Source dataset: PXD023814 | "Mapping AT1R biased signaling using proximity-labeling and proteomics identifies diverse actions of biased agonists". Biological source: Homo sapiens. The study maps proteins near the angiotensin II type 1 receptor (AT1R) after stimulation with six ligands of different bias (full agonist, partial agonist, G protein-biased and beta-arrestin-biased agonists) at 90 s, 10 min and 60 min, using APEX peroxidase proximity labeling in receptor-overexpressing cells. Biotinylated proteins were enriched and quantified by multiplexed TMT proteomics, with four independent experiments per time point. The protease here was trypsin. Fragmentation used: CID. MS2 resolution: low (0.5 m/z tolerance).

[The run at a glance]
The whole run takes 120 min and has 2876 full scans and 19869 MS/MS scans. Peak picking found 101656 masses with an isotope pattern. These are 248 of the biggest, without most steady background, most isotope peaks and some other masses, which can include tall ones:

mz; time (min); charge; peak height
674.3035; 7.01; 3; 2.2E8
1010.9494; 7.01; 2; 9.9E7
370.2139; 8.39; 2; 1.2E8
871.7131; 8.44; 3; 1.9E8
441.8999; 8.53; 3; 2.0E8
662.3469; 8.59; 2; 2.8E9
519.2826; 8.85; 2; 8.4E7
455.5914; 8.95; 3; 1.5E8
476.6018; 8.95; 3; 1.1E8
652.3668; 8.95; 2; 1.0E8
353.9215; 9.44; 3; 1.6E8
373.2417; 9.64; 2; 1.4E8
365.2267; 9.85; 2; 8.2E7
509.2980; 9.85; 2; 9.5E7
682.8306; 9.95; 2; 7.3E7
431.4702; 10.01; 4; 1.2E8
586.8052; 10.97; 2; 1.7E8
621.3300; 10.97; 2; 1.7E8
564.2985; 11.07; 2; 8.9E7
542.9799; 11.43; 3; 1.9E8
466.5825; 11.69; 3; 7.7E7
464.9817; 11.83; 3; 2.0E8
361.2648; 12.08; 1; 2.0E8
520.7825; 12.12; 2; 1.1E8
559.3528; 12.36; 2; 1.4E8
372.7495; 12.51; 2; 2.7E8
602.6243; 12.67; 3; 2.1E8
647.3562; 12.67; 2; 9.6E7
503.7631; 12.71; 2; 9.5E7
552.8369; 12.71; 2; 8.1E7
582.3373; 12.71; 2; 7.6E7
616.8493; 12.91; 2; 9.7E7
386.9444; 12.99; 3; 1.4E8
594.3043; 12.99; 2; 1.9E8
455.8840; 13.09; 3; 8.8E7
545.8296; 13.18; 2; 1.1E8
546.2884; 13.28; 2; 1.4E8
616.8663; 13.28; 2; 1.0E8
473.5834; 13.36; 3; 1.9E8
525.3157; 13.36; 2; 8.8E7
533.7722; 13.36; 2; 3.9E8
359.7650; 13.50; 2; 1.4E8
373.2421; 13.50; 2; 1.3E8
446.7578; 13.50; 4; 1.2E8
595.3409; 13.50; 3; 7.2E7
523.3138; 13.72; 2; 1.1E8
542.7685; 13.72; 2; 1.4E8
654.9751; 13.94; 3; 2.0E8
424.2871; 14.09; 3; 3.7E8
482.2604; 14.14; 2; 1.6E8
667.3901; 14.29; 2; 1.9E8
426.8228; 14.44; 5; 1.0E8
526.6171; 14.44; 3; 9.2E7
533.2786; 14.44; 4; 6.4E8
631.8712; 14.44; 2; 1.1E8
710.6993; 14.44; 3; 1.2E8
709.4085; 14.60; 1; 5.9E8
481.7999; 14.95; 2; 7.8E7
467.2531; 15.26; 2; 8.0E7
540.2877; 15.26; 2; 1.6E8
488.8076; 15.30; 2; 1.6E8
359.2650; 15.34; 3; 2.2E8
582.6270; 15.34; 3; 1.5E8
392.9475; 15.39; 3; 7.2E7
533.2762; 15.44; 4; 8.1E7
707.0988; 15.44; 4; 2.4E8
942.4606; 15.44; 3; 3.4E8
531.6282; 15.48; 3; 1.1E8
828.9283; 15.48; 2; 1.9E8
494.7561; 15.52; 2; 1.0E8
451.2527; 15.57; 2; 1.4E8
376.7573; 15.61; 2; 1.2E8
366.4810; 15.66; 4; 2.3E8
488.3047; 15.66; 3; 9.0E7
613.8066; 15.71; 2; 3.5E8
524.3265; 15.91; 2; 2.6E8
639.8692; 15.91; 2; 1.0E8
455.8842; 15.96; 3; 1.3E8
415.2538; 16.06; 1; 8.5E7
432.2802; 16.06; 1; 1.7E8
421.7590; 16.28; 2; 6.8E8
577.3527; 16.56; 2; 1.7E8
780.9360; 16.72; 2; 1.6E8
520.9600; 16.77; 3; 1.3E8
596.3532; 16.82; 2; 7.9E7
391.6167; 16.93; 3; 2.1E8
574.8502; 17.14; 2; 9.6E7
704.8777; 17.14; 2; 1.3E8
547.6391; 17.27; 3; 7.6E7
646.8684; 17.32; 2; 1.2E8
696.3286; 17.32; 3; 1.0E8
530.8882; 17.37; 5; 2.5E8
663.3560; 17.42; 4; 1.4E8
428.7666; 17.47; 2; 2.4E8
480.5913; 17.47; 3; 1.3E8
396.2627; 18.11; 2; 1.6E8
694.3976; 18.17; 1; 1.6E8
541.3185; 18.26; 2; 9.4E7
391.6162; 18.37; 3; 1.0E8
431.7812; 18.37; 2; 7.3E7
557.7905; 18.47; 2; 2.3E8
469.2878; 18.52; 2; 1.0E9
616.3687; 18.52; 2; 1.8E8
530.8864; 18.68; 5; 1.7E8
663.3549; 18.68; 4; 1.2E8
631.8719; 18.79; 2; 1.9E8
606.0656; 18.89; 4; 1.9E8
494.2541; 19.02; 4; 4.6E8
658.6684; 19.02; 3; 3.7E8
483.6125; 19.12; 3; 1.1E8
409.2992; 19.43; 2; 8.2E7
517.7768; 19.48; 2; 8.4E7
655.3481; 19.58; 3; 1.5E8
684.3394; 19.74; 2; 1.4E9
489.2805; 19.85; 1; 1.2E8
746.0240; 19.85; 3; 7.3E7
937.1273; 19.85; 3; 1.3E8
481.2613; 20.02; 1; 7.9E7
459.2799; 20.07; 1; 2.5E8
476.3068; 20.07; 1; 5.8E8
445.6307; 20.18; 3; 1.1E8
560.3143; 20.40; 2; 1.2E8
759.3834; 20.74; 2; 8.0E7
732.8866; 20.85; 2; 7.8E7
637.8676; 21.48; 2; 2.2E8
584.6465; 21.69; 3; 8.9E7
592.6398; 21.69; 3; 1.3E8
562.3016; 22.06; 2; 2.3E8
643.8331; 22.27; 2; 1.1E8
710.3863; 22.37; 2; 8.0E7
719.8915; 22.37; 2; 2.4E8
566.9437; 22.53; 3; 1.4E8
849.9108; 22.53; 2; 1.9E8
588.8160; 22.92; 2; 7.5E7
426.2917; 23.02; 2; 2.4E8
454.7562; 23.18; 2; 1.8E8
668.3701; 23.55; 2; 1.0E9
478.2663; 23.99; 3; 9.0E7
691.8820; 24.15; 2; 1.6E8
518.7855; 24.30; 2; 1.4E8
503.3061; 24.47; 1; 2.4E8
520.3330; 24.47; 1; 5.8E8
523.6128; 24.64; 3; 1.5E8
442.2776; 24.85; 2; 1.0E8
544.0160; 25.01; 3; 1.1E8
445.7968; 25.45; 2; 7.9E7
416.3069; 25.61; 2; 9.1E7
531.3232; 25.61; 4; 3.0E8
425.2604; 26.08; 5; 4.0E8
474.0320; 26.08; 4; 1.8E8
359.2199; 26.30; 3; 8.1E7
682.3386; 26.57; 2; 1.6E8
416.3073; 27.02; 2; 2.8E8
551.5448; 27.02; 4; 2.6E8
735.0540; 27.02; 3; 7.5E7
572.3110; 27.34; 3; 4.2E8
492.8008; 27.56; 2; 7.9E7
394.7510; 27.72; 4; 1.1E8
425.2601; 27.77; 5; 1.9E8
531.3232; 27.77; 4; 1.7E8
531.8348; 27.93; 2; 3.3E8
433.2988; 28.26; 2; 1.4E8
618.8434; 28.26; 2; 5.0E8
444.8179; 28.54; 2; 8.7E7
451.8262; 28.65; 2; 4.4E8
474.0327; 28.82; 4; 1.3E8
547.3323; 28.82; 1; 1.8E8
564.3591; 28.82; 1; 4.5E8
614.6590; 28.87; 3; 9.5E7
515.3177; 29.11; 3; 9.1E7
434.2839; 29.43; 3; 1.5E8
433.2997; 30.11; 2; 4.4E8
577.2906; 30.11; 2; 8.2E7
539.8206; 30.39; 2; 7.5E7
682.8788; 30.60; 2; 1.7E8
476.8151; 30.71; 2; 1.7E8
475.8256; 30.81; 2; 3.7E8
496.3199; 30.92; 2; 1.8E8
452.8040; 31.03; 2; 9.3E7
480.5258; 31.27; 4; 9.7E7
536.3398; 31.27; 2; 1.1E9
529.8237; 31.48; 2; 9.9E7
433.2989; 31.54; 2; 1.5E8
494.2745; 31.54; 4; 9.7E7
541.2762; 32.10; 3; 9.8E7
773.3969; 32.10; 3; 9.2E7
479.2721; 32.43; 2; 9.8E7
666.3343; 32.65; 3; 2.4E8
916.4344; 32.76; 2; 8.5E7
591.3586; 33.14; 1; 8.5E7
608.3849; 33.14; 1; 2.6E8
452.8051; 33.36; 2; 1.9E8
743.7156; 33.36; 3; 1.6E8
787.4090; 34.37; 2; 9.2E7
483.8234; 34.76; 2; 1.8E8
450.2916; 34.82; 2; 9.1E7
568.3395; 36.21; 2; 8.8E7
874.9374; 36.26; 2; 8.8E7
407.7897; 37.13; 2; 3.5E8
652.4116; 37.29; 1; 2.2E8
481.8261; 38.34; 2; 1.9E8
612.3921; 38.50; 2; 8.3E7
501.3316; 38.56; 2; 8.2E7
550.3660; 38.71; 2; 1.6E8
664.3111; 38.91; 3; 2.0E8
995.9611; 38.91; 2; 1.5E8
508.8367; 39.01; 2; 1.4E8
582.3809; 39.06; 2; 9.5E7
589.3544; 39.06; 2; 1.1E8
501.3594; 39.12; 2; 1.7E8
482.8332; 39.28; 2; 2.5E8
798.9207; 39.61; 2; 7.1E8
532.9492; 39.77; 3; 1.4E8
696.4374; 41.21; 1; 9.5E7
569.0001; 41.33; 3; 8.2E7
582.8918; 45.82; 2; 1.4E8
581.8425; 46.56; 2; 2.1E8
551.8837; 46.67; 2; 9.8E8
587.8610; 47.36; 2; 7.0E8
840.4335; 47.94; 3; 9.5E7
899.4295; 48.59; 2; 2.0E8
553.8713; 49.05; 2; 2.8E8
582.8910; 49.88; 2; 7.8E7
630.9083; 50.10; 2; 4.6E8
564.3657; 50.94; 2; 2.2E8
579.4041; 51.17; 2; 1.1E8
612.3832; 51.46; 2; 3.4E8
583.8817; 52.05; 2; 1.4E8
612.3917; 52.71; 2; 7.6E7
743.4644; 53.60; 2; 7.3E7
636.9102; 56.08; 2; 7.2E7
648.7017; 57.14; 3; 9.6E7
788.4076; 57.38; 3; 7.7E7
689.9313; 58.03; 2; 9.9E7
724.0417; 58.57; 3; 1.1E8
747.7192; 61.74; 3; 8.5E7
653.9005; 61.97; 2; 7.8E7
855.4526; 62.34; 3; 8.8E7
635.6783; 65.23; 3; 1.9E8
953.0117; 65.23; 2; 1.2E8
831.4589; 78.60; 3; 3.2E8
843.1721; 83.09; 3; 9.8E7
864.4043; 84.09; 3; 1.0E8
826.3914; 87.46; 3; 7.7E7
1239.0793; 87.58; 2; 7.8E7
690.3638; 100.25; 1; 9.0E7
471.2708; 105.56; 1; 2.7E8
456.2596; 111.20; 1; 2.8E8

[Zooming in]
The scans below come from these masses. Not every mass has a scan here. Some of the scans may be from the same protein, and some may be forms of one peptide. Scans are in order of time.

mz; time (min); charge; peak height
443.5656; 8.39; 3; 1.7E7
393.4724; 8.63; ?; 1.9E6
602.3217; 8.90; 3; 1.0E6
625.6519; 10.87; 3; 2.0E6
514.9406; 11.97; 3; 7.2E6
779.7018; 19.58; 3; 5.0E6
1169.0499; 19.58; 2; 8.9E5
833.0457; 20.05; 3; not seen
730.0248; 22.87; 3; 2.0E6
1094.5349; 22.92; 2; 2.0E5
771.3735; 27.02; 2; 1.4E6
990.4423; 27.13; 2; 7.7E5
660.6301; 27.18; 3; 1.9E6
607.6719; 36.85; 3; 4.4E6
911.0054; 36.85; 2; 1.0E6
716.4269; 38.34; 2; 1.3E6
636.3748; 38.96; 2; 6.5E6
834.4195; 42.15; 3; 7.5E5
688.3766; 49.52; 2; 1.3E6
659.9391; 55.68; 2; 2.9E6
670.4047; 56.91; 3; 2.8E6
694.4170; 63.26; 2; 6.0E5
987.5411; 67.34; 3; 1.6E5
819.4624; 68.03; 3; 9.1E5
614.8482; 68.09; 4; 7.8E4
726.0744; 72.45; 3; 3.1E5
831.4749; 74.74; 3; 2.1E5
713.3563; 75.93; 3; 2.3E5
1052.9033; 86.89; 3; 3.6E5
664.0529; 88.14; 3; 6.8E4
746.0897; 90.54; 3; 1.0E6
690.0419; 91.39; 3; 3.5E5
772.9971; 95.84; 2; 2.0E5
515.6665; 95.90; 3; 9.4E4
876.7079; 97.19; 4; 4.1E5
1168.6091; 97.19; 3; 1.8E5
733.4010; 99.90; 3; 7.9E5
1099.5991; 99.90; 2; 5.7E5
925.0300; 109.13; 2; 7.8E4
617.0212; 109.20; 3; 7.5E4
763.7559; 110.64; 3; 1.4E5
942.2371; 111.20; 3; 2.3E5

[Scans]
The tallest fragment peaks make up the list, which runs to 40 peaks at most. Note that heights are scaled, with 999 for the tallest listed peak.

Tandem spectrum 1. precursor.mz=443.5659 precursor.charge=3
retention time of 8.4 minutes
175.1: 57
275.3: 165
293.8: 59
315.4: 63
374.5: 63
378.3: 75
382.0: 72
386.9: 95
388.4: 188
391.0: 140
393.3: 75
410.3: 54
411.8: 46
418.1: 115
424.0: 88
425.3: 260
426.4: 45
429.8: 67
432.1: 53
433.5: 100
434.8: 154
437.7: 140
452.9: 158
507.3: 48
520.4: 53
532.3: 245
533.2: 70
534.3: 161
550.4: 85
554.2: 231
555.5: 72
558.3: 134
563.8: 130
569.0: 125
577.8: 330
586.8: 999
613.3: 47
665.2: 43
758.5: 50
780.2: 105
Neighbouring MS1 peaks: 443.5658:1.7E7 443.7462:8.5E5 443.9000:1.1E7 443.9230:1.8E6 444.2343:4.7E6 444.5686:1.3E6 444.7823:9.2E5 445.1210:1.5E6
Sequence: [+229.1629]-YRPEEYSR
Est. probability: 0.99
Source protein: Disks large homolog 1 (DLG1, Q12959) (or a close relative)
Assigned peaks: y1 (175.1); y3 (425.3); y4 (554.2); y6 (780.2); y6(2+) (391.0); b1 (393.3); b2(2+) (275.3); b4(2+) (388.4); b5(2+) (452.9); b6(2+) (534.3); b7(2+) (577.8); b2-NH3 (532.3); b7-H2O(2+) (569.0); precursor-H2O(3+) (437.7); y3+i (426.4); b2-NH3+i (533.2)

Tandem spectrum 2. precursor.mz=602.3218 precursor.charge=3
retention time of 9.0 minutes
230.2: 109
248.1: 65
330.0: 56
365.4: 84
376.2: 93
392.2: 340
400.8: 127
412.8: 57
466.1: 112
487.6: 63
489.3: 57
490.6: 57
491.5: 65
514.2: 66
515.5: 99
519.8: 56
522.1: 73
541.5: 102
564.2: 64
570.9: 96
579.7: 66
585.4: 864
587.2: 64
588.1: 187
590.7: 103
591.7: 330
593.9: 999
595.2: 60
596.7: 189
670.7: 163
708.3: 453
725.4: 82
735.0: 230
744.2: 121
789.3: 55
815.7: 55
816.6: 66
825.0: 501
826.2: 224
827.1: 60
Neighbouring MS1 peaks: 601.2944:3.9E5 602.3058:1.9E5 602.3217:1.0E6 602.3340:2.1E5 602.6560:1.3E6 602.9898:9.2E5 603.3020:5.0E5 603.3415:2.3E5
Sequence: [+229.1629]-QRPAAVQTEEQYR
Est. probability: 0.90
Source protein: Tyrosine-protein phosphatase non-receptor type 18 (PTPN18, Q99952)
Assigned peaks: y3 (466.1); b2 (514.2); b8(2+) (541.5); b10(2+) (670.7); b11-H2O(2+) or a5 (725.4)

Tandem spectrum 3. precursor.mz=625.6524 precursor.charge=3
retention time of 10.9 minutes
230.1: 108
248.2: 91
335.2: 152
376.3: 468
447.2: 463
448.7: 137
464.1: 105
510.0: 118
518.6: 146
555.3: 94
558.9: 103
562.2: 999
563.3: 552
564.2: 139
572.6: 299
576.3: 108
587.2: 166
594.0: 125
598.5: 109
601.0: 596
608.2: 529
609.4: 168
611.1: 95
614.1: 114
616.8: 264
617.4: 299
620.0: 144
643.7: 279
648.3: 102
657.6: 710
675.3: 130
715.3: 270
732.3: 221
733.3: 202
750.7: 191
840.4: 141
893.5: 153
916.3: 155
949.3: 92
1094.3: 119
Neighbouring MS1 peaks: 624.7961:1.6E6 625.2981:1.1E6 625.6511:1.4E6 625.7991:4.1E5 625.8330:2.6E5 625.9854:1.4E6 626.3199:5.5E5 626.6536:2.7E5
Sequence: [+229.1629]-NHEAGTSGC[+57.0215]GIDAK[+229.1629]
Est. probability: 0.99
Source protein: Centrosomal protein of 170 kDa (CEP170, Q5SW79)
Assigned peaks: y1 (376.3); y2 (447.2); y3 (562.2); y4 (675.3); y5 (732.3); y7 (949.3); y8(2+) (518.6); b9(2+) (572.6); b10(2+) (601.0); b11(2+) (657.6); b13(2+) (750.7); b11-H2O(2+) (648.3); b2-NH3 or b7(2+) (464.1); b12(2+) or y5-NH3 (715.3); precursor-H2O(3+) (620.0)

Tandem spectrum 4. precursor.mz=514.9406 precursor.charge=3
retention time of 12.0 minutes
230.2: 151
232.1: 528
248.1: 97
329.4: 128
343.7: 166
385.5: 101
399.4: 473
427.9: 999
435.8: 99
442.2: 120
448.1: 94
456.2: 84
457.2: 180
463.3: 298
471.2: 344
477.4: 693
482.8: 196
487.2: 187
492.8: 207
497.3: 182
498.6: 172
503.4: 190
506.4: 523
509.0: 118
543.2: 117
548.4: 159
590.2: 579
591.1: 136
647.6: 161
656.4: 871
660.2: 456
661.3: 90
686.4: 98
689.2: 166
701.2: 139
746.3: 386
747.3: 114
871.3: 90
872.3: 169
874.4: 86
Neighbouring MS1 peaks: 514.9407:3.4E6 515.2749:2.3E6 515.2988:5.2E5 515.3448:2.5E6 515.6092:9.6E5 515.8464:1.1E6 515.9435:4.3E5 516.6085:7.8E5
Sequence: [+229.1629]-SLTEHGVAATDGR
Est. probability: 0.99
Source protein: Multiple PDZ domain protein (MPDZ, O75970)
Assigned peaks: y2 (232.1); y4 (448.1); y6 (590.2); y7 (689.2); y8 (746.3); y9(2+) (442.2); y10(2+) (506.4); b4 (660.2); b5(2+) (399.4); b6(2+) (427.9); b7(2+) (477.4); b11(2+) (656.4); b9(2+) or y11-H2O(2+) (548.4); precursor-H2O(3+) (509.0); y6+i (591.1); b4+i (661.3); y8+i (747.3)

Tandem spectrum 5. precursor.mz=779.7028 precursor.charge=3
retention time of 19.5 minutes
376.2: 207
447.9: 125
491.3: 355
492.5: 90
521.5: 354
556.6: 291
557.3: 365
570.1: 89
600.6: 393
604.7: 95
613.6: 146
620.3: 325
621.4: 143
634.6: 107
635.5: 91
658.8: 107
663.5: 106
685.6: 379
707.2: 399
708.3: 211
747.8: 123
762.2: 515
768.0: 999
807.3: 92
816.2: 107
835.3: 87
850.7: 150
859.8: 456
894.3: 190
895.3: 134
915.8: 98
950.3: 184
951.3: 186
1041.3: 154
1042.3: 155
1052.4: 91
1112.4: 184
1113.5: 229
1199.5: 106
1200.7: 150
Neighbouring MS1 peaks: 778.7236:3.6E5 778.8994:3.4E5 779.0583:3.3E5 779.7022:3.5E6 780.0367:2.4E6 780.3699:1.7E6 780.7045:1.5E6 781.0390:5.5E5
Sequence: [+229.1629]-SSTGTC[+57.0215]AFASSTDQSEDK[+229.1629]
Est. probability: 0.99
Source protein: BTB/POZ domain-containing protein KCTD12 (KCTD12, Q96CX2)
Assigned peaks: y1 (376.2); y2 (491.3); y3 (620.3); y4 (707.2); y5 (835.3); y6 (950.3); y9(2+) (613.6); b7 (894.3); b8 (1041.3); b9 (1112.4); b9(2+) (556.6); b10 (1199.5); b10(2+) (600.6); b14(2+) (816.2); b15(2+) (859.8); b11-H2O(2+) (634.6); b12-H2O(2+) (685.6); y2+i (492.5); y3+i (621.4); y4+i (708.3); b7+i (895.3)

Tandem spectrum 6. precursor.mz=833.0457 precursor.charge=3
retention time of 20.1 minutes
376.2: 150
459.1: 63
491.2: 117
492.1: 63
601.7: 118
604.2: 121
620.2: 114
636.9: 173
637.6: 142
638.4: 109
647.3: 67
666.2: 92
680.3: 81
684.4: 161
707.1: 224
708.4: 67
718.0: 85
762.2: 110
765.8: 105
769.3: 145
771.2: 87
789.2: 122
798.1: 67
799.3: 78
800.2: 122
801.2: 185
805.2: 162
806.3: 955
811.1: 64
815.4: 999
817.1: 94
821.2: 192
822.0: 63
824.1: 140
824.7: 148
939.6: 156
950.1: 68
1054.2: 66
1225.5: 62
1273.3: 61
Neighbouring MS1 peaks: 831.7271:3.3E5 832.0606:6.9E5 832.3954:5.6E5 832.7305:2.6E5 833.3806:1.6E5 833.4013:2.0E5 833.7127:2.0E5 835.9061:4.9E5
Against scan 5, the neutral mass is about 160.03 Da heavier. Recurring here: scan 5's y1, y2, y3, y4 and y6. Shifted by that mass, divided by the ion's charge: scan 5's b9(2+) to 636.9 (b10(2+) here), b10(2+) to 680.3 (b11(2+) here), b15(2+) to 939.6 (b16(2+) here).
Sequence: [+229.1629]-C[+57.0215]SSTGTC[+57.0215]AFASSTDQSEDK[+229.1629]
Est. probability: 0.90
Source protein: BTB/POZ domain-containing protein KCTD12 (KCTD12, Q96CX2)
Assigned peaks: y1 (376.2); y2 (491.2); y3 (620.2); y4 (707.1); y6 (950.1); y9 (1225.5); b9(2+) (601.7); b10(2+) (636.9); b11(2+) (680.3); b16(2+) (939.6); y9-H2O(2+) (604.2); b2-H2O (459.1); b4-H2O (647.3); b6-H2O (805.2); b6-NH3 (806.3)

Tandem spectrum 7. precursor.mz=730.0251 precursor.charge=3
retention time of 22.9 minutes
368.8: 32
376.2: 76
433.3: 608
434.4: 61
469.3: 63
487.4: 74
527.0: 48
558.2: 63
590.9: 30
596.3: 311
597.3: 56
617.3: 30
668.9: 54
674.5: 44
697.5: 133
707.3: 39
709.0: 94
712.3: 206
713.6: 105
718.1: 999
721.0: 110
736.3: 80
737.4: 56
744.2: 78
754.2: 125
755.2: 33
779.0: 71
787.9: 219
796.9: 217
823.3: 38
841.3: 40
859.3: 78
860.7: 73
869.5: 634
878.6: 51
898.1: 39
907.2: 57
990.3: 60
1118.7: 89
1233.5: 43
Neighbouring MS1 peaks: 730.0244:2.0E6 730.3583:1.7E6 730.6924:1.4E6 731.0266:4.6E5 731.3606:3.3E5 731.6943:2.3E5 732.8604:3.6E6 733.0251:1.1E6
Sequence: [+229.1629]-TGVAGEDMQDNSGTYGK[+229.1629]
Est. probability: 0.99
Source protein: Protein kinase C delta type (PRKCD, Q05655)
Assigned peaks: y1 (376.2); y2 (433.3); y3 (596.3); y4 (697.5); y5 (754.2); b4 (558.2); b6 (744.2); b7 (859.3); b8 (990.3); b9 (1118.7); b10 (1233.5); b10(2+) (617.3); b12(2+) (718.1); b14(2+) (796.9); b15(2+) (878.6); y5-H2O (736.3); y6-H2O (823.3); y9-H2O(2+) (590.9); b12-H2O(2+) (709.0); b15-H2O(2+) (869.5); y2+i (434.4); y5+i (755.2)

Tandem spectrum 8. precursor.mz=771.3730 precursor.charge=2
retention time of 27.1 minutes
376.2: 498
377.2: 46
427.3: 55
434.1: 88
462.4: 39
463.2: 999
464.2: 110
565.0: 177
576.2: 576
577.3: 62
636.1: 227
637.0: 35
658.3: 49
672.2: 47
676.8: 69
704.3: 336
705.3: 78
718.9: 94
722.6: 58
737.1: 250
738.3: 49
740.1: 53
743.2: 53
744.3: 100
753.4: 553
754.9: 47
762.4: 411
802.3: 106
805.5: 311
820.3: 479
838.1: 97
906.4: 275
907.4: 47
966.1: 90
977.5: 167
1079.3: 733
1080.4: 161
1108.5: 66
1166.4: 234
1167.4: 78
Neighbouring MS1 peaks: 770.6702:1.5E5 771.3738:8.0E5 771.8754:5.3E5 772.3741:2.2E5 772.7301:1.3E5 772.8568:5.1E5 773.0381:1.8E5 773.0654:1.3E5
Sequence: [+42.0106]-M[+15.9949]DEMATTQISK[+229.1629]
Est. probability: 0.95
Source protein: Plastin-3 (PLS3, P13797)
Assigned peaks: y1 (376.2); y2 (463.2); y3 (576.2); y4 (704.3); y5 (805.5); y6 (906.4); y7 (977.5); y8 (1108.5); y10(2+) (676.8); b3 (434.1); b4 (565.0); b5 (636.1); b6 (737.1); b7 (838.1); b8 (966.1); b9 (1079.3); b10 (1166.4); precursor-H2O(2+) (762.4); y1+i (377.2); y2+i (464.2); y3+i (577.3); b5+i (637.0); y4+i (705.3); b6+i (738.3); y6+i (907.4); b9+i (1080.4); b10+i (1167.4)

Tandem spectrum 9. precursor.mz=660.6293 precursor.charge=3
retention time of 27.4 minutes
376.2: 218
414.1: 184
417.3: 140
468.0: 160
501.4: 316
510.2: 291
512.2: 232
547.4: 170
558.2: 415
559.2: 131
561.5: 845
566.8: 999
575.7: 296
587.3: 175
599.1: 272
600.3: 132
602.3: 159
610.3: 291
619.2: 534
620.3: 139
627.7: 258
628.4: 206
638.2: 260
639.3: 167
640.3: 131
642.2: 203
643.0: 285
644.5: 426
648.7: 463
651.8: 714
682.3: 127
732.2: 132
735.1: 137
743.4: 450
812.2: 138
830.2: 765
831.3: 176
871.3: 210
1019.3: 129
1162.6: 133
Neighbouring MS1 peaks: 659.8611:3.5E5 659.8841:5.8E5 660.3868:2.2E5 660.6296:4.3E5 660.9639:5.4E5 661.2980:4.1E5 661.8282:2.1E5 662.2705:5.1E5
Sequence: [+229.1629]-EQMMNSSISSGSGS[+79.9663]LR
Est. probability: 0.85
Runners-up: [+229.1629]-EQMMNSSISSGS[+79.9663]GSLR 0.10
The peaks do not settle the modification site.
Source protein: Disks large homolog 1 (DLG1, Q12959)
Assigned peaks under the best match: y4 (512.2); y5 (599.1); y7 (743.4); y8 (830.2); b8(2+) (575.7); b9(2+) (619.2); b12(2+) (735.1); y4-H3PO4 (414.1); y5-H3PO4 (501.4); y6-H3PO4 (558.2); y6-H2O (638.2); b8-H2O(2+) (566.8); b9-H2O(2+) (610.3); y13(2+) or b11-H2O(2+) (682.3); b4-NH3 or y8-H3PO4 (732.2); b7-H2O or y11-H3PO4 (1019.3); y8+i (831.3)

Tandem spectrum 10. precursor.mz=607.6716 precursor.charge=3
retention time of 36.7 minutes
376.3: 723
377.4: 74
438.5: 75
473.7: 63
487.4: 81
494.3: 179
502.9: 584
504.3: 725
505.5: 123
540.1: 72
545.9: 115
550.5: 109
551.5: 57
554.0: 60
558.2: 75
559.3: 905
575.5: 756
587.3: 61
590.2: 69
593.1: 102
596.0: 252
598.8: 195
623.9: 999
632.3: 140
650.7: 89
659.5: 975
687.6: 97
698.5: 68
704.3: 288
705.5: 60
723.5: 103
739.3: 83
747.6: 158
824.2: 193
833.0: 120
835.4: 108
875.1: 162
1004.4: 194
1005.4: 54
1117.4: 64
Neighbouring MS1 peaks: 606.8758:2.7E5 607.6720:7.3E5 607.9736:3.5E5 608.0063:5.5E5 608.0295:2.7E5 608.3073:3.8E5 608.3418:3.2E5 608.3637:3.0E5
Sequence: [+229.1629]-ETSSLQELEAQK[+229.1629]
Est. probability: 0.99
Source protein: Epidermal growth factor receptor substrate 15-like 1 (EPS15L1, Q9UBC2)
Assigned peaks: y1 (376.3); y2 (504.3); y3 (575.5); y4 (704.3); y6(2+) (473.7); b5 (747.6); b6(2+) (438.5); b7 (1004.4); b7(2+) (502.9); b8 (1117.4); b8(2+) (559.3); b9(2+) (623.9); b10(2+) (659.5); b11(2+) (723.5); y2-NH3 (487.4); b8-H2O(2+) (550.5); y1+i (377.4); b7+i (1005.4)

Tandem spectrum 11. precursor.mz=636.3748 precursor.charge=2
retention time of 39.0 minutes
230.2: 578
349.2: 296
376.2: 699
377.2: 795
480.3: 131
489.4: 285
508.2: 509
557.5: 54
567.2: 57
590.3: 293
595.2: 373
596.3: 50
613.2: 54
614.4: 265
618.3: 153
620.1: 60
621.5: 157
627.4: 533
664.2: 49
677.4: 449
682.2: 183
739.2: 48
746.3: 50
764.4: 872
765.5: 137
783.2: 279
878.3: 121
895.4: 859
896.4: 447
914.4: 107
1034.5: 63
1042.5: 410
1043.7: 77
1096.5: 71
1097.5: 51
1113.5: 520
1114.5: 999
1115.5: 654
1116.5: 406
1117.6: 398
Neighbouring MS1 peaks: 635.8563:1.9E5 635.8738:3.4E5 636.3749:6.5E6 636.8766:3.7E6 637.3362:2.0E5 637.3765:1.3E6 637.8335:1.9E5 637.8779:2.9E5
Sequence: [+229.1629]-FMSSTLK[+229.1629]
Est. probability: 0.99
Source protein: Choline transporter-like protein 2 (SLC44A2, Q8IWA5)
Assigned peaks: y1 (376.2); y2 (489.4); y3 (590.3); y4 (677.4); y5 (764.4); y6 (895.4); b1 (377.2); b2 (508.2); b3 (595.2); b4 (682.2); b5 (783.2); y5-H2O (746.3); b4-H2O (664.2); a1 (349.2); a2 (480.3); a3 (567.2); b6-H2O or y6-NH3 (878.3); precursor-H2O(2+) (627.4); b3+i (596.3); y5+i (765.5)

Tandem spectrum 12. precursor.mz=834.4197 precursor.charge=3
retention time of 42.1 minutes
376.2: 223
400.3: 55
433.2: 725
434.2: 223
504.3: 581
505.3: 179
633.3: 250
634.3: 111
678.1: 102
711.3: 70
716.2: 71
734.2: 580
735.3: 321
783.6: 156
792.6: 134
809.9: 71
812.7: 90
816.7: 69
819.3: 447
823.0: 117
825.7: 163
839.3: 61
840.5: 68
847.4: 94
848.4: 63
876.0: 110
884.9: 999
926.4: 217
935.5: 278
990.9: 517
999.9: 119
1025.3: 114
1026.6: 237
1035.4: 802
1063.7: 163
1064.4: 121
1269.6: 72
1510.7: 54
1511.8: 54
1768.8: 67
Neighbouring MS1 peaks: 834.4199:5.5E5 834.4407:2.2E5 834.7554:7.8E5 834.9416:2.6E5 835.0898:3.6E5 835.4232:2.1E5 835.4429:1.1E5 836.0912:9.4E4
Sequence: none found

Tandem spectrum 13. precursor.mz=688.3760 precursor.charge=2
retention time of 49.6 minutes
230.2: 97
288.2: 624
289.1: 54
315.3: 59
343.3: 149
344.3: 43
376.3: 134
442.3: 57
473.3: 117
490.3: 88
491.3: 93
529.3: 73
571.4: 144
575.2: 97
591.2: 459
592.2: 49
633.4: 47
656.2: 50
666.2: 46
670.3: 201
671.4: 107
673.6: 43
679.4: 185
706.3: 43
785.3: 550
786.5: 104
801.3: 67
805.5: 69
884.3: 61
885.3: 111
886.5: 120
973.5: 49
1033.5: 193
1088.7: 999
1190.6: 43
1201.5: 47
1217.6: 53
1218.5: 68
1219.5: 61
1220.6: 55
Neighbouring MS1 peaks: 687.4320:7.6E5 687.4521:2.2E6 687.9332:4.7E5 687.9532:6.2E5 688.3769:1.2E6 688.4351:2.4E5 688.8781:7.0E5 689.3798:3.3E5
Sequence: [+229.1629]-IVEVDGMDLR
Est. probability: 0.99
Source protein: Multiple PDZ domain protein (MPDZ, O75970)
Assigned peaks: y2 (288.2); y5 (591.2); y6 (706.3); y7 (805.5); y9 (1033.5); b1 (343.3); b2 (442.3); b3 (571.4); b4 (670.3); b5 (785.3); b7 (973.5); b8 (1088.7); b9 (1201.5); a1 (315.3); precursor-H2O(2+) (679.4); y5+i (592.2); b4+i (671.4)

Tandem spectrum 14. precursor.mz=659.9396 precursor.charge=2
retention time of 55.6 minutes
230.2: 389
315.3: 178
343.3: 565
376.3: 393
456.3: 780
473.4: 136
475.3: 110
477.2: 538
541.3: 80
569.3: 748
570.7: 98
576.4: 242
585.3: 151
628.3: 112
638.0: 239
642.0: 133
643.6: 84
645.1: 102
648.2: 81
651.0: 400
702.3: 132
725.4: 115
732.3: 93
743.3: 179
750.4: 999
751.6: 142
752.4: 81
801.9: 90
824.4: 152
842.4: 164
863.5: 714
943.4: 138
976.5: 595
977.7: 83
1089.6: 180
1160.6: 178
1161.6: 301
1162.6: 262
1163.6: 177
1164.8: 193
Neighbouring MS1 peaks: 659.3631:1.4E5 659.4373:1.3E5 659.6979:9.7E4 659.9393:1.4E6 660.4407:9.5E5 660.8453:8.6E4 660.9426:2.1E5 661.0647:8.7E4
Sequence: [+229.1629]-LLLSSVTK[+229.1629]
Est. probability: 0.99
Source protein: Alpha-catulin (CTNNAL1, Q9UBT7)
Assigned peaks: y1 (376.3); y2 (477.2); y3 (576.4); y5 (750.4); y6 (863.5); y7 (976.5); b1 (343.3); b2 (456.3); b3 (569.3); b5 (743.3); b6 (842.4); b7 (943.4); y5-H2O (732.3); b5-H2O (725.4); b6-H2O (824.4); a1 (315.3); a3 (541.3); precursor-H2O(2+) (651.0); y7+i (977.7)

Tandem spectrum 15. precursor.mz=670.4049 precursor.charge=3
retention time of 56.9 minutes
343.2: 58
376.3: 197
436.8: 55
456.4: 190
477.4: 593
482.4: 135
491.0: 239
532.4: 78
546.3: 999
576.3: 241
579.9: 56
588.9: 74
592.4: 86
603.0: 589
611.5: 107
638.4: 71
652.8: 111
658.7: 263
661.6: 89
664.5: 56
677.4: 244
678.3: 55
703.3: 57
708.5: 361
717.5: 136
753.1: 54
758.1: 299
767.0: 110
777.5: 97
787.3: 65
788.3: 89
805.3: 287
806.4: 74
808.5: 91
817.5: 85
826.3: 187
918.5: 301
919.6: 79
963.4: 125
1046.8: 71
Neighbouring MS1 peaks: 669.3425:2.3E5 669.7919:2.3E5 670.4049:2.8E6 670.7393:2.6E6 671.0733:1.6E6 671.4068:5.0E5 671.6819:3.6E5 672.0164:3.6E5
Sequence: [+229.1629]-LIPLC[+57.0215]HQLQTVTK[+229.1629]
Est. probability: 0.99
Source protein: Alpha-catulin (CTNNAL1, Q9UBT7)
Assigned peaks: y1 (376.3); y2 (477.4); y3 (576.3); y4 (677.4); y5 (805.3); y6 (918.5); y7 (1046.8); y8(2+) (592.4); y11(2+) (777.5); b1 (343.2); b2 (456.4); b5 (826.3); b6 (963.4); b6(2+) (482.4); b7(2+) (546.3); b8(2+) (603.0); b10(2+) (717.5); b11(2+) (767.0); b12(2+) (817.5); y5-H2O (787.3); y5-NH3 (788.3); b10-H2O(2+) (708.5); b11-H2O(2+) (758.1); a4 (638.4); b12-H2O(2+) or b5-H2O (808.5); precursor-H2O(3+) (664.5); y4+i (678.3); y5+i (806.4); y6+i (919.6)

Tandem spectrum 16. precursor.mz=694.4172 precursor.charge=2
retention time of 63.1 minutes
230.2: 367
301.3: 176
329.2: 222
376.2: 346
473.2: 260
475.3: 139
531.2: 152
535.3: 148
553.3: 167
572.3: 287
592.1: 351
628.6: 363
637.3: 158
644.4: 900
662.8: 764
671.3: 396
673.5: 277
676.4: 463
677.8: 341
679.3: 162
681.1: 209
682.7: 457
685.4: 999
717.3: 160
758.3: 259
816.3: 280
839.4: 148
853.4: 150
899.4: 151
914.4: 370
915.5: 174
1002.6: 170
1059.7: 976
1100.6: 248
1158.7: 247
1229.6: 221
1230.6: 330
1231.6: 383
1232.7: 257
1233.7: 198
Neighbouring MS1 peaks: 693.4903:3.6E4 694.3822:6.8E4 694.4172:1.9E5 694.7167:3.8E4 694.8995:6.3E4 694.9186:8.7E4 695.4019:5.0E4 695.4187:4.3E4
Sequence: [+229.1629]-VGSVVSVGWLR
Est. probability: 0.99
Source protein: Sodium-dependent phosphate transporter 1 (SLC20A1, Q8WUM9)
Assigned peaks: y4 (531.2); y6 (717.3); y7 (816.3); y9 (1002.6); y10 (1059.7); b1 (329.2); b3 (473.2); b4 (572.3); b5 (671.3); b6 (758.3); b8 (914.4); b9 (1100.6); b7-H2O (839.4); a1 (301.3); precursor-H2O(2+) (685.4)

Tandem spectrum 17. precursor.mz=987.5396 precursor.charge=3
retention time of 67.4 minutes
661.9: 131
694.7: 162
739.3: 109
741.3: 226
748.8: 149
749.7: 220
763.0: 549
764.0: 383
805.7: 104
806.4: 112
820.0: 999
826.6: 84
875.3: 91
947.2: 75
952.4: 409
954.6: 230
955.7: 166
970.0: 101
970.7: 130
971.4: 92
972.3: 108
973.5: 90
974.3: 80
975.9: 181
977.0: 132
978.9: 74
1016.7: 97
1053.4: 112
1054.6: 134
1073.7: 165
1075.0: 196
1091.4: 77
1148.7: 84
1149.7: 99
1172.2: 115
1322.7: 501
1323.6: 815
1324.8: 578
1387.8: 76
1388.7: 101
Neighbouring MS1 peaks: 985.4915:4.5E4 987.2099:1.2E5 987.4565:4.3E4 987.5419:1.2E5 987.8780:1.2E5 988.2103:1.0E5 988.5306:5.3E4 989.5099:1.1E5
Sequence: [+229.1629]-GLGFSIAGGVGNQHIPGDNSIYVTK[+229.1629] at M+1
Est. probability: 0.35
Runners-up: [+229.1629]-GLGFSIAGGVGN[+0.9840]QHIPGDNSIYVTK[+229.1629] 0.10
Source protein: Disks large homolog 1 (DLG1, Q12959) (or a close relative), if the peptide is right
Assigned peaks under the best match: y4 (739.3); y7 (1053.4); y10 (1322.7); y10(2+) (661.9); b7 (875.3); b13 (1387.8); b13(2+) (694.7); b14(2+) (763.0); b20(2+) (1054.6)

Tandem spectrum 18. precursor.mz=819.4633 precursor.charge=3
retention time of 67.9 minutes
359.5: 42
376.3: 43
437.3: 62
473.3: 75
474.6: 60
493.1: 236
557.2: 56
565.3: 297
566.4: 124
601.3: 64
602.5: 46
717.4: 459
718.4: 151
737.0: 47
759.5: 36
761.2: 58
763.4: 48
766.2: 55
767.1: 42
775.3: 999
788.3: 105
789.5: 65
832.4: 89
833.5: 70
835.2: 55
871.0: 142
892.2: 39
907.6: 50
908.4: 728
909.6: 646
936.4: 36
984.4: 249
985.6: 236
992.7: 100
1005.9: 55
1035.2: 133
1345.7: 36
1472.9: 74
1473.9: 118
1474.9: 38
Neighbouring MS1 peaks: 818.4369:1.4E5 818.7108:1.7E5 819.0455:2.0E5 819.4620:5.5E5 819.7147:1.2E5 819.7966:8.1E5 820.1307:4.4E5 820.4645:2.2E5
Sequence: [+229.1629]-IEEPPIPPLEQPVAPEDK[+229.1629]
Est. probability: 0.99
Source protein: (E3-independent) E2 ubiquitin-conjugating enzyme (UBE2O, Q9C0C9)
Assigned peaks: y1 (376.3); y4 (717.4); y5 (788.3); y7 (984.4); y7(2+) (493.1); y12(2+) (775.3); y16(2+) (992.7); b3 (601.3); b6 (908.4); b11 (1472.9); b11(2+) (737.0); b13(2+) (835.2); y2-H2O (473.3); b14(2+) or y14-H2O(2+) (871.0); y4+i (718.4)

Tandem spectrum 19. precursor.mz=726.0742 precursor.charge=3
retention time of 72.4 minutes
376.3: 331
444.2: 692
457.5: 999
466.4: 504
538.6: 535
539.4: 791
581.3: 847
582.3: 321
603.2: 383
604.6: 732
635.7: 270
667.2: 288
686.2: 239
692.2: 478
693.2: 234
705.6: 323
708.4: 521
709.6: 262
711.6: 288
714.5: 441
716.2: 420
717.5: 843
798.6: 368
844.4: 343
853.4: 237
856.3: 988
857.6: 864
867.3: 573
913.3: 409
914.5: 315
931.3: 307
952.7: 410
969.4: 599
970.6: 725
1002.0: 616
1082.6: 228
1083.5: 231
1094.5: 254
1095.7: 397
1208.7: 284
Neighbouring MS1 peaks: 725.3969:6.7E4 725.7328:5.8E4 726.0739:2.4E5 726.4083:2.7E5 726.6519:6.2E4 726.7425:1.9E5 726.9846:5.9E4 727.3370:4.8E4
Sequence: [+229.1629]-TQSGLQSYLLQFHGLVR
Est. probability: 0.99
Source protein: Endothelial protein C receptor (PROCR, Q9UNN8)
Assigned peaks: y4 (444.2); y5 (581.3); y7 (856.3); y8 (969.4); y9 (1082.6); y11(2+) (667.2); b4 (603.2); b5 (716.2); b6 (844.4); b7 (931.3); b8 (1094.5); b9(2+) (604.6); b12(2+) (798.6); b13(2+) (867.3); b16(2+) (1002.0); y5+i (582.3)

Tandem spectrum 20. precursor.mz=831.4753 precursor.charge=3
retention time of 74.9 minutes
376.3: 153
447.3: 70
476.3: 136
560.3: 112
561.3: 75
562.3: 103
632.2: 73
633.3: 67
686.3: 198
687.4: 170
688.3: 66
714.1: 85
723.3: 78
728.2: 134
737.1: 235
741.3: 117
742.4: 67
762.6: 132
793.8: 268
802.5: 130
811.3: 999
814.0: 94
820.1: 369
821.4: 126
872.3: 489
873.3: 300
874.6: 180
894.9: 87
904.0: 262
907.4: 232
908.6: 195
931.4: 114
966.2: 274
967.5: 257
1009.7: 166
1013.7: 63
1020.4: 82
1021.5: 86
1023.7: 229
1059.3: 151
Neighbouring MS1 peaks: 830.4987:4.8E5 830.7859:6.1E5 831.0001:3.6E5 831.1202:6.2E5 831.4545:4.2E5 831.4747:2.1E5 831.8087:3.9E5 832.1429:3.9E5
Sequence: [+229.1629]-VFPPAMPPPATHLSPALAPVPR
Est. probability: 0.90
Source protein: E3 ubiquitin-protein ligase TRIM9 (TRIM9, Q9C026)
Assigned peaks: y9 (907.4); y10 (1020.4); y14(2+) (714.1); y15(2+) (762.6); y16(2+) (811.3); b5 (741.3); b6 (872.3); b12(2+) (737.1); b13(2+) (793.8); b5+i (742.4); b6+i (873.3)

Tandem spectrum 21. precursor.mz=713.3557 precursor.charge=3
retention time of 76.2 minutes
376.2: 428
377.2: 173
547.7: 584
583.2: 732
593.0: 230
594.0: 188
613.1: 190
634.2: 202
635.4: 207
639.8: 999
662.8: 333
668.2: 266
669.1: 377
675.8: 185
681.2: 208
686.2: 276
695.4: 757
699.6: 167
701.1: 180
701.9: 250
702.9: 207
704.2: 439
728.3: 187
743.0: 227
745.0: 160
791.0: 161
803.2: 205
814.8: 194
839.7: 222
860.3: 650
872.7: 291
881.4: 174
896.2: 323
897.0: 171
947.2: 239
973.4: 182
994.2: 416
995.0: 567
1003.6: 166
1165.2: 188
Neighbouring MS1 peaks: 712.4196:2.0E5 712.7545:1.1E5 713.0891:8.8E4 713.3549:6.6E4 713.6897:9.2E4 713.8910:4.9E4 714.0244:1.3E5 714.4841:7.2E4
Sequence: [+229.1629]-SPYVDDMGAIGDEVITLN
Est. probability: 0.60
Source protein: VWFA and cache domain-containing protein 1 (CACHD1, Q5VU97), if the peptide is right
Assigned peaks: y7 (803.2); y8 (860.3); y9 (973.4); b9(2+) (583.2); b10(2+) (639.8); b11(2+) (668.2); b15(2+) (896.2); b16(2+) (947.2); b17(2+) (1003.6)

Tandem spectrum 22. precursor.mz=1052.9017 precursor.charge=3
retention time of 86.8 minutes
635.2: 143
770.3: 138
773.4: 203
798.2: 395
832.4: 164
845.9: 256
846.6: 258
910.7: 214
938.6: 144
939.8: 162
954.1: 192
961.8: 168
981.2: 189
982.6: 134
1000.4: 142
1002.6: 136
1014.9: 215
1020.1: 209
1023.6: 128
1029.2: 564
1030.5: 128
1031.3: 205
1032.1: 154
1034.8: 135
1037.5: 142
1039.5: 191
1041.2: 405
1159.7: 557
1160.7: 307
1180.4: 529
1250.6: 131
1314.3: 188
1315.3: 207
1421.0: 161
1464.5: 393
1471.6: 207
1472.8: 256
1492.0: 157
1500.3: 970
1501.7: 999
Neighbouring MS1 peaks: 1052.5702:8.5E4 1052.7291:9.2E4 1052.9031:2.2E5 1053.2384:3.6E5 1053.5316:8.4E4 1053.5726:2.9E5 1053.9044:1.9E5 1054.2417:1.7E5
Sequence: unidentified

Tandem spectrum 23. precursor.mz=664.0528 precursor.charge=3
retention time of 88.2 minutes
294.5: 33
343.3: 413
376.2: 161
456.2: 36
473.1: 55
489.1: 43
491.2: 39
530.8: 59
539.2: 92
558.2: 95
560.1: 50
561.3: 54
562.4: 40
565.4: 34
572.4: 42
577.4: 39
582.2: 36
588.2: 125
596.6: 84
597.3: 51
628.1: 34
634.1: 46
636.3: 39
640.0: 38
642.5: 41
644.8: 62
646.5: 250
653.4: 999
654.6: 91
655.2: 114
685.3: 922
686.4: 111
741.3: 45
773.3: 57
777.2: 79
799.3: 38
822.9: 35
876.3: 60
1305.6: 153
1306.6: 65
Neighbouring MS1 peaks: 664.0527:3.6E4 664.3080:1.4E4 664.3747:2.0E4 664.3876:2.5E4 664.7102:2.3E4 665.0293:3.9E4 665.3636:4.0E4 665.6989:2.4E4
Sequence: [+229.1629]-FALVLSSMNLPPDK[+229.1629]
Est. probability: 0.99
Source protein: Formin-like protein 3 (FMNL3, Q8IVF7)
Assigned peaks: y1 (376.2); y2 (491.2); y3 (588.2); y3(2+) (294.5); y4 (685.3); y4(2+) (343.3); b3 (561.3); b5 (773.3); b9(2+) (596.6); b10 (1305.6); b10(2+) (653.4); b8-H2O(2+) (530.8); b12-H2O(2+) (741.3); y4+i (686.4); b10+i (1306.6)

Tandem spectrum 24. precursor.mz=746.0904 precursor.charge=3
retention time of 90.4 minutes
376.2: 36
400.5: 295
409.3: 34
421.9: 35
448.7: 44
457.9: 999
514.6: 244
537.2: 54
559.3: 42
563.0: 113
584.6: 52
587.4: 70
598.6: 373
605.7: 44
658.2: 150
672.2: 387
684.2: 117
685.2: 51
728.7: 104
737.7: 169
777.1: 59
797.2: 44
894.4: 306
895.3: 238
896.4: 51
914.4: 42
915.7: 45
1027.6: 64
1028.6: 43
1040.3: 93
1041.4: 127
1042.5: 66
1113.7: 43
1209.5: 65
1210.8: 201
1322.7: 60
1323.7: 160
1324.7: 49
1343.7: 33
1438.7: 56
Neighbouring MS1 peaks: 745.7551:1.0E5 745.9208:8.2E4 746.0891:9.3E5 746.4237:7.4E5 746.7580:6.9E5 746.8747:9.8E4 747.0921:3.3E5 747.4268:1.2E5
Sequence: [+229.1629]-K[+229.1629]PDDLPAFPLFSAFGR
Est. probability: 0.99
Source protein: Choline transporter-like protein 2 (SLC44A2, Q8IWA5)
Assigned peaks: y5 (537.2); y6 (684.2); y7 (797.2); y8 (894.4); y9 (1041.4); y11 (1209.5); y12 (1322.7); b1 (587.4); b3(2+) (400.5); b4 (914.4); b4(2+) (457.9); b5 (1027.6); b5(2+) (514.6); b6(2+) (563.0); b7(2+) (598.6); b8(2+) (672.2); a1 (559.3); y6+i (685.2); b5+i (1028.6); y9+i (1042.5)

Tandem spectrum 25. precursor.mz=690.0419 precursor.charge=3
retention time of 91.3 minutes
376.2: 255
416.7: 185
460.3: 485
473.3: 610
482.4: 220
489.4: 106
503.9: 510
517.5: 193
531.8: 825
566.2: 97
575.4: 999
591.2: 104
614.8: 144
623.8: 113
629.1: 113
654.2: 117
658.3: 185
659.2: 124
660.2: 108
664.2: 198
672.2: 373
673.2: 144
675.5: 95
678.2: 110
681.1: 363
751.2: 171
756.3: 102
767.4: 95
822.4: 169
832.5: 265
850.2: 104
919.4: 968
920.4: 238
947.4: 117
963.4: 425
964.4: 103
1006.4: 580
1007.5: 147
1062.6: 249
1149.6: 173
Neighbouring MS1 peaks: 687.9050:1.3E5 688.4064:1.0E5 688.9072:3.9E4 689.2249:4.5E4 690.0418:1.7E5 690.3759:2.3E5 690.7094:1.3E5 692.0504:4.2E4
Sequence: [+229.1629]-LIC[+57.0215]FSLVSPASFENVR
Est. probability: 0.99
Source protein: Ras-related C3 botulinum toxin substrate 1 (RAC1, P63000) (or a close relative)
Assigned peaks: y5 (664.2); y6 (751.2); y6(2+) (376.2); y7 (822.4); y8 (919.4); y8(2+) (460.3); y9 (1006.4); y9(2+) (503.9); b5 (850.2); b6 (963.4); b7 (1062.6); b7(2+) (531.8); b8 (1149.6); b8(2+) (575.4); b9(2+) (623.8); b15(2+) (947.4); b9-H2O(2+) (614.8); b12-H2O(2+) (767.4); y8+i (920.4); b6+i (964.4); y9+i (1007.5)

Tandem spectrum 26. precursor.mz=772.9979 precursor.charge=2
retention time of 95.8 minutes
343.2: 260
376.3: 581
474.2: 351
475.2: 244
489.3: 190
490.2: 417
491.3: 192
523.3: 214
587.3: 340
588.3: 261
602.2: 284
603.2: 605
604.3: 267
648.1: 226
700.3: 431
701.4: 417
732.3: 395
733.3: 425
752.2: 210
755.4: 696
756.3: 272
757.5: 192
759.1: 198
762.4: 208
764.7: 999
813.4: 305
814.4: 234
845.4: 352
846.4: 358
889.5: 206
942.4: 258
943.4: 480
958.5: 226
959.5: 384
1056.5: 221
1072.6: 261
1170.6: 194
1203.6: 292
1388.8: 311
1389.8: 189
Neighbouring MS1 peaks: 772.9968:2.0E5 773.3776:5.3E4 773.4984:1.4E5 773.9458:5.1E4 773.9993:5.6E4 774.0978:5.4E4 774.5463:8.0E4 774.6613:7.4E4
Sequence: [+229.1629]-LMLLLEINK[+229.1629]
Est. probability: 0.99
Source protein: Alpha-catulin (CTNNAL1, Q9UBT7)
Assigned peaks: y1 (376.3); y2 (490.2); y3 (603.2); y4 (732.3); y5 (845.4); y6 (958.5); b1 (343.2); b2 (474.2); b3 (587.3); b4 (700.3); b5 (813.4); b6 (942.4); precursor-NH3(2+) (764.7); y3+i (604.3)

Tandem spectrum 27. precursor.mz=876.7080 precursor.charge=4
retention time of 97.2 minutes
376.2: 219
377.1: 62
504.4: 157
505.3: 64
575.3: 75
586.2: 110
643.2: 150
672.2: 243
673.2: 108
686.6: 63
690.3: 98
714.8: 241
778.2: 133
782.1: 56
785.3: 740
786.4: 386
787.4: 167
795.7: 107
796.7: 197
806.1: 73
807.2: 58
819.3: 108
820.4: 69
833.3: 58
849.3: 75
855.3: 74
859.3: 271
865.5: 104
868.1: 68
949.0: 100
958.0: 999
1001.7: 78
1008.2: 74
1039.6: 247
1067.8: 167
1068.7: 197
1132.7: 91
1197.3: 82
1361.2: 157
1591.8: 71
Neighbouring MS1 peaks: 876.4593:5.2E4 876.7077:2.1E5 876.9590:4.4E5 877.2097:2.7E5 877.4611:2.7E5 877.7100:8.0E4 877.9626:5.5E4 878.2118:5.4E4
Sequence: [+229.1629]-NTNILPTEEEGYPLLSAEIEEIEDAQK[+229.1629]
Est. probability: 0.90
Source protein: Multiple PDZ domain protein (MPDZ, O75970)
Assigned peaks: y1 (376.2); y2 (504.4); y3 (575.3); y4 (690.3); y5 (819.3); y17(2+) (1067.8); b4 (672.2); b5 (785.3); b6-NH3 (865.5); y12(2+) or b12(2+) (795.7); y1+i (377.1); y2+i (505.3); b4+i (673.2); b5+i (786.4); y5+i (820.4)

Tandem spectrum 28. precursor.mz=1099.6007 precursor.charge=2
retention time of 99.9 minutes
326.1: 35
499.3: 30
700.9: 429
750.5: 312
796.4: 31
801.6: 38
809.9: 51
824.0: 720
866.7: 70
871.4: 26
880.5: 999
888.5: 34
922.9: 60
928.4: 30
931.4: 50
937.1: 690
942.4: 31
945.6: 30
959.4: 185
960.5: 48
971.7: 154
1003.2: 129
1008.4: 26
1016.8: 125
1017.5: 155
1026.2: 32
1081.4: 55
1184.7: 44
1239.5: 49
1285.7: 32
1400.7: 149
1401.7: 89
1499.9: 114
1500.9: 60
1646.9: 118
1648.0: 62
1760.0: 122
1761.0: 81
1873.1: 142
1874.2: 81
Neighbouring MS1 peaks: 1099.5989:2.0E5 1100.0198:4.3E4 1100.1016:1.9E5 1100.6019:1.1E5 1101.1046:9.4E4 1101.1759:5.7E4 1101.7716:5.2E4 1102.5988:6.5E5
Sequence: [+229.1629]-LRPLSYPQTDVFLIC[+57.0215]F
Est. probability: 0.99
Source protein: Ras-related C3 botulinum toxin substrate 1 (RAC1, P63000) (or a close relative)
Assigned peaks: y2 (326.1); y10 (1239.5); y15(2+) (928.4); b2 (499.3); b5 (796.4); b6 (959.4); b8 (1184.7); b9 (1285.7); b10 (1400.7); b10(2+) (700.9); b11 (1499.9); b11(2+) (750.5); b12 (1646.9); b12(2+) (824.0); b13 (1760.0); b13(2+) (880.5); b14 (1873.1); b14(2+) (937.1); b15(2+) (1017.5); b6-NH3 (942.4); b6+i (960.5); b10+i (1401.7); b11+i (1500.9); b12+i (1648.0); b13+i (1761.0); b14+i (1874.2)

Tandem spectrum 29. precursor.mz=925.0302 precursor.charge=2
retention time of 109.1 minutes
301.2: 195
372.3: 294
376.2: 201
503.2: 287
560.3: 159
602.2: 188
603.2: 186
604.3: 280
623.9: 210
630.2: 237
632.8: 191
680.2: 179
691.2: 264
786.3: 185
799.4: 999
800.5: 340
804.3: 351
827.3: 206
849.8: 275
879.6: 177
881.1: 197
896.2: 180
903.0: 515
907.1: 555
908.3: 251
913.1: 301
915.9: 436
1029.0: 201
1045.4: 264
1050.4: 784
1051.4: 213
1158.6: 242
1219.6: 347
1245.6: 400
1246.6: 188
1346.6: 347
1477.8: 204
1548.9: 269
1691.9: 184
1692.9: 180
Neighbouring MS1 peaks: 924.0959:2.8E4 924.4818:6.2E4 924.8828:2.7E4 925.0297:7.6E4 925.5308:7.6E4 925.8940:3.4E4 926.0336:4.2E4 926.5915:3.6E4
Sequence: [+229.1629]-AAMTSLMDLTLLLAR
Est. probability: 0.99
Source protein: Tubulin-specific chaperone D (TBCD, Q9BTW9)
Assigned peaks: y7 (799.4); y9 (1045.4); y10 (1158.6); y11 (1245.6); y12 (1346.6); y13 (1477.8); y14 (1548.9); b1 (301.2); b2 (372.3); b3 (503.2); b4 (604.3); b5 (691.2); b6 (804.3); b8 (1050.4); b6-H2O (786.3); precursor-H2O(2+) (915.9); y7+i (800.5); b8+i (1051.4); y11+i (1246.6)

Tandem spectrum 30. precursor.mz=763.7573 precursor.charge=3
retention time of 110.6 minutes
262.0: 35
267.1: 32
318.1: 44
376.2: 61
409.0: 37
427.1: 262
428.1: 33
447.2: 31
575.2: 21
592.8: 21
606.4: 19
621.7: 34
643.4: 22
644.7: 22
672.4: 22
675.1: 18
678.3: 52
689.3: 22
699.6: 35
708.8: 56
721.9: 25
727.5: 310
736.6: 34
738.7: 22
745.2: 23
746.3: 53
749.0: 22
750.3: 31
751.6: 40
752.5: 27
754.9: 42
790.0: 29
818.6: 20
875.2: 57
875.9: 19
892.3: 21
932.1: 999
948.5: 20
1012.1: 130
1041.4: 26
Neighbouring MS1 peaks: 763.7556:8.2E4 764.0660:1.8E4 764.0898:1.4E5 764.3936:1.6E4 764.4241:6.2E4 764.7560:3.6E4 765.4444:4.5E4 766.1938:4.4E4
Sequence: [+229.1629]-VLTLAAENPFLTHLIC[+57.0215]TF
Est. probability: 0.90
Source protein: Protein kinase C delta type (PRKCD, Q05655)
Assigned peaks: y2 (267.1); y3 (427.1); y12(2+) (746.3); b5 (727.5); b10(2+) (643.4); b15(2+) (932.1); b16(2+) (1012.1); y3-H2O (409.0); y3+i (428.1)

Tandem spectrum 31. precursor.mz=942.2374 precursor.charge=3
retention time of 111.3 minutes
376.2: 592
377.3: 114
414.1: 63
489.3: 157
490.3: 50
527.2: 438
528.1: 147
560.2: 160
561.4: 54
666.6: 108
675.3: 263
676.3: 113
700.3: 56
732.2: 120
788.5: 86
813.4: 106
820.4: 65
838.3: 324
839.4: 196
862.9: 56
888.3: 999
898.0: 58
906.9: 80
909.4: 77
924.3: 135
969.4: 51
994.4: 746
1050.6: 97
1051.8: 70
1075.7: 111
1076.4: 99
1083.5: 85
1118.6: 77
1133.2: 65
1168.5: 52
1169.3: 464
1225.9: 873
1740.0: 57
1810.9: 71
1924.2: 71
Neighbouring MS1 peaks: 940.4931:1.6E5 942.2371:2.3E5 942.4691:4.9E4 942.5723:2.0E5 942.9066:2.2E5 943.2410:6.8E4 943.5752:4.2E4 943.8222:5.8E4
Sequence: [+229.1629]-ALLPPAGTGQTLLLQALVYDAIK[+229.1629]
Est. probability: 0.90
Source protein: Immunoglobulin superfamily DCC subclass member 4 (IGDCC4, Q8TDY8)
Assigned peaks: y1 (376.2); y2 (489.3); y3 (560.2); y4 (675.3); y5 (838.3); y7 (1050.6); y14(2+) (909.4); b2 (414.1); b3 (527.2); b13(2+) (732.2); b14(2+) (788.5); b16(2+) (888.3); b18(2+) (994.4); b19(2+) (1075.7); b20(2+) (1133.2); b21(2+) (1168.5); y5-H2O (820.4); b10-NH3 (1118.6); b12-H2O(2+) (666.6); y1+i (377.3); y2+i (490.3); b3+i (528.1); y4+i (676.3); y5+i (839.4); y7+i (1051.8)

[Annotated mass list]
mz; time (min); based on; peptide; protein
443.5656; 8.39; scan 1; [+229.1629]-YRPEEYSR; DLG1 (or a close relative)
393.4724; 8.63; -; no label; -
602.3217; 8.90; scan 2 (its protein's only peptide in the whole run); [+229.1629]-QRPAAVQTEEQYR; PTPN18 (rests on one peptide)
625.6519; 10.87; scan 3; [+229.1629]-NHEAGTSGC[+57.0215]GIDAK[+229.1629]; CEP170
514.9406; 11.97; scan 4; [+229.1629]-SLTEHGVAATDGR; MPDZ
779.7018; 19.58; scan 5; [+229.1629]-SSTGTC[+57.0215]AFASSTDQSEDK[+229.1629]; KCTD12
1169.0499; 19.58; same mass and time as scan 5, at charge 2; [+229.1629]-SSTGTC[+57.0215]AFASSTDQSEDK[+229.1629]; KCTD12
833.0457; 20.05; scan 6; [+229.1629]-C[+57.0215]SSTGTC[+57.0215]AFASSTDQSEDK[+229.1629]; KCTD12
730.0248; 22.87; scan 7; [+229.1629]-TGVAGEDMQDNSGTYGK[+229.1629]; PRKCD
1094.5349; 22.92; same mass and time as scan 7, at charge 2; [+229.1629]-TGVAGEDMQDNSGTYGK[+229.1629]; PRKCD
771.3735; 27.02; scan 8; [+42.0106]-M[+15.9949]DEMATTQISK[+229.1629]; PLS3
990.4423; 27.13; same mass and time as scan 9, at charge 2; [+229.1629]-EQMMNSSISSGSGS[+79.9663]LR (site uncertain); DLG1
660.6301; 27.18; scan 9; [+229.1629]-EQMMNSSISSGSGS[+79.9663]LR (site uncertain); DLG1
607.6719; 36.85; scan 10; [+229.1629]-ETSSLQELEAQK[+229.1629]; EPS15L1
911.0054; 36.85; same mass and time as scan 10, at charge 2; [+229.1629]-ETSSLQELEAQK[+229.1629]; EPS15L1
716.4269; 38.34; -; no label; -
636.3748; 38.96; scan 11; [+229.1629]-FMSSTLK[+229.1629]; SLC44A2
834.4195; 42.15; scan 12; no label; -
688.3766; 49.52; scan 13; [+229.1629]-IVEVDGMDLR; MPDZ
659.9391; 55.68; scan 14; [+229.1629]-LLLSSVTK[+229.1629]; CTNNAL1
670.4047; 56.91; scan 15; [+229.1629]-LIPLC[+57.0215]HQLQTVTK[+229.1629]; CTNNAL1
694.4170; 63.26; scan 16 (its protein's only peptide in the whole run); [+229.1629]-VGSVVSVGWLR; SLC20A1 (rests on one peptide)
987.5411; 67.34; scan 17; [+229.1629]-GLGFSIAGGVGNQHIPGDNSIYVTK[+229.1629] at M+1 (only a guess); DLG1 (or a close relative), if the peptide is right
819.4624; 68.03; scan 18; [+229.1629]-IEEPPIPPLEQPVAPEDK[+229.1629]; UBE2O
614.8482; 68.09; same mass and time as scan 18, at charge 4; [+229.1629]-IEEPPIPPLEQPVAPEDK[+229.1629]; UBE2O
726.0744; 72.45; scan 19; [+229.1629]-TQSGLQSYLLQFHGLVR; PROCR
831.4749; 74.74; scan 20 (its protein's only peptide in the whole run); [+229.1629]-VFPPAMPPPATHLSPALAPVPR; TRIM9 (rests on one peptide)
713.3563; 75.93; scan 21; [+229.1629]-SPYVDDMGAIGDEVITLN (uncertain); CACHD1, if the peptide is right
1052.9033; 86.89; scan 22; no label; -
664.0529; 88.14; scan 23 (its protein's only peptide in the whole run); [+229.1629]-FALVLSSMNLPPDK[+229.1629]; FMNL3 (rests on one peptide)
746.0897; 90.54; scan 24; [+229.1629]-K[+229.1629]PDDLPAFPLFSAFGR; SLC44A2
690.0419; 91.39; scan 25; [+229.1629]-LIC[+57.0215]FSLVSPASFENVR; RAC1 (or a close relative)
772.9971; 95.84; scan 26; [+229.1629]-LMLLLEINK[+229.1629]; CTNNAL1
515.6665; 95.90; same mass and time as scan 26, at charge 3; [+229.1629]-LMLLLEINK[+229.1629]; CTNNAL1
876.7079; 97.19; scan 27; [+229.1629]-NTNILPTEEEGYPLLSAEIEEIEDAQK[+229.1629]; MPDZ
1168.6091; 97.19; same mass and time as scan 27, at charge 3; [+229.1629]-NTNILPTEEEGYPLLSAEIEEIEDAQK[+229.1629]; MPDZ
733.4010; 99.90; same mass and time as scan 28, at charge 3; [+229.1629]-LRPLSYPQTDVFLIC[+57.0215]F; RAC1 (or a close relative)
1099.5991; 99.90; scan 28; [+229.1629]-LRPLSYPQTDVFLIC[+57.0215]F; RAC1 (or a close relative)
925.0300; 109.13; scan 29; [+229.1629]-AAMTSLMDLTLLLAR; TBCD
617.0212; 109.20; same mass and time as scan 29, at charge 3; [+229.1629]-AAMTSLMDLTLLLAR; TBCD
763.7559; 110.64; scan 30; [+229.1629]-VLTLAAENPFLTHLIC[+57.0215]TF; PRKCD
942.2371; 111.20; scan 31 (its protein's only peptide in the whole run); [+229.1629]-ALLPPAGTGQTLLLQALVYDAIK[+229.1629]; IGDCC4 (rests on one peptide)

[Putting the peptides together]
- Scans 1 and 9: 2 peptides of Disks large homolog 1 (DLG1, Q12959). These scans cover residues 545-552 and 562-577 of its 904 residues. 1 of the peptides could also come from a close relative. Scan 17 may belong here too.
- Scans 4, 13 and 27: 3 peptides of Multiple PDZ domain protein (MPDZ, O75970). These scans cover residues 506-532, 1208-1217 and 1510-1522 of its 2070 residues.
- Scans 5 and 6: 2 peptides of BTB/POZ domain-containing protein KCTD12 (KCTD12, Q96CX2). These scans cover residues 294-312 of its 325 residues.
- Scans 7 and 30: 2 peptides of Protein kinase C delta type (PRKCD, Q05655). These scans cover residues 320-336 and 400-417 of its 676 residues.
- Scans 11 and 24: 2 peptides of Choline transporter-like protein 2 (SLC44A2, Q8IWA5). These scans cover residues 481-496 and 687-693 of its 706 residues.
- Scans 14, 15 and 26: 3 peptides of Alpha-catulin (CTNNAL1, Q9UBT7). These scans cover residues 147-154 and 654-675 of its 734 residues.
- Scans 25 and 28: 2 peptides of Ras-related C3 botulinum toxin substrate 1 (RAC1, P63000). These scans cover residues 67-94 of its 192 residues. Each could also come from a close relative.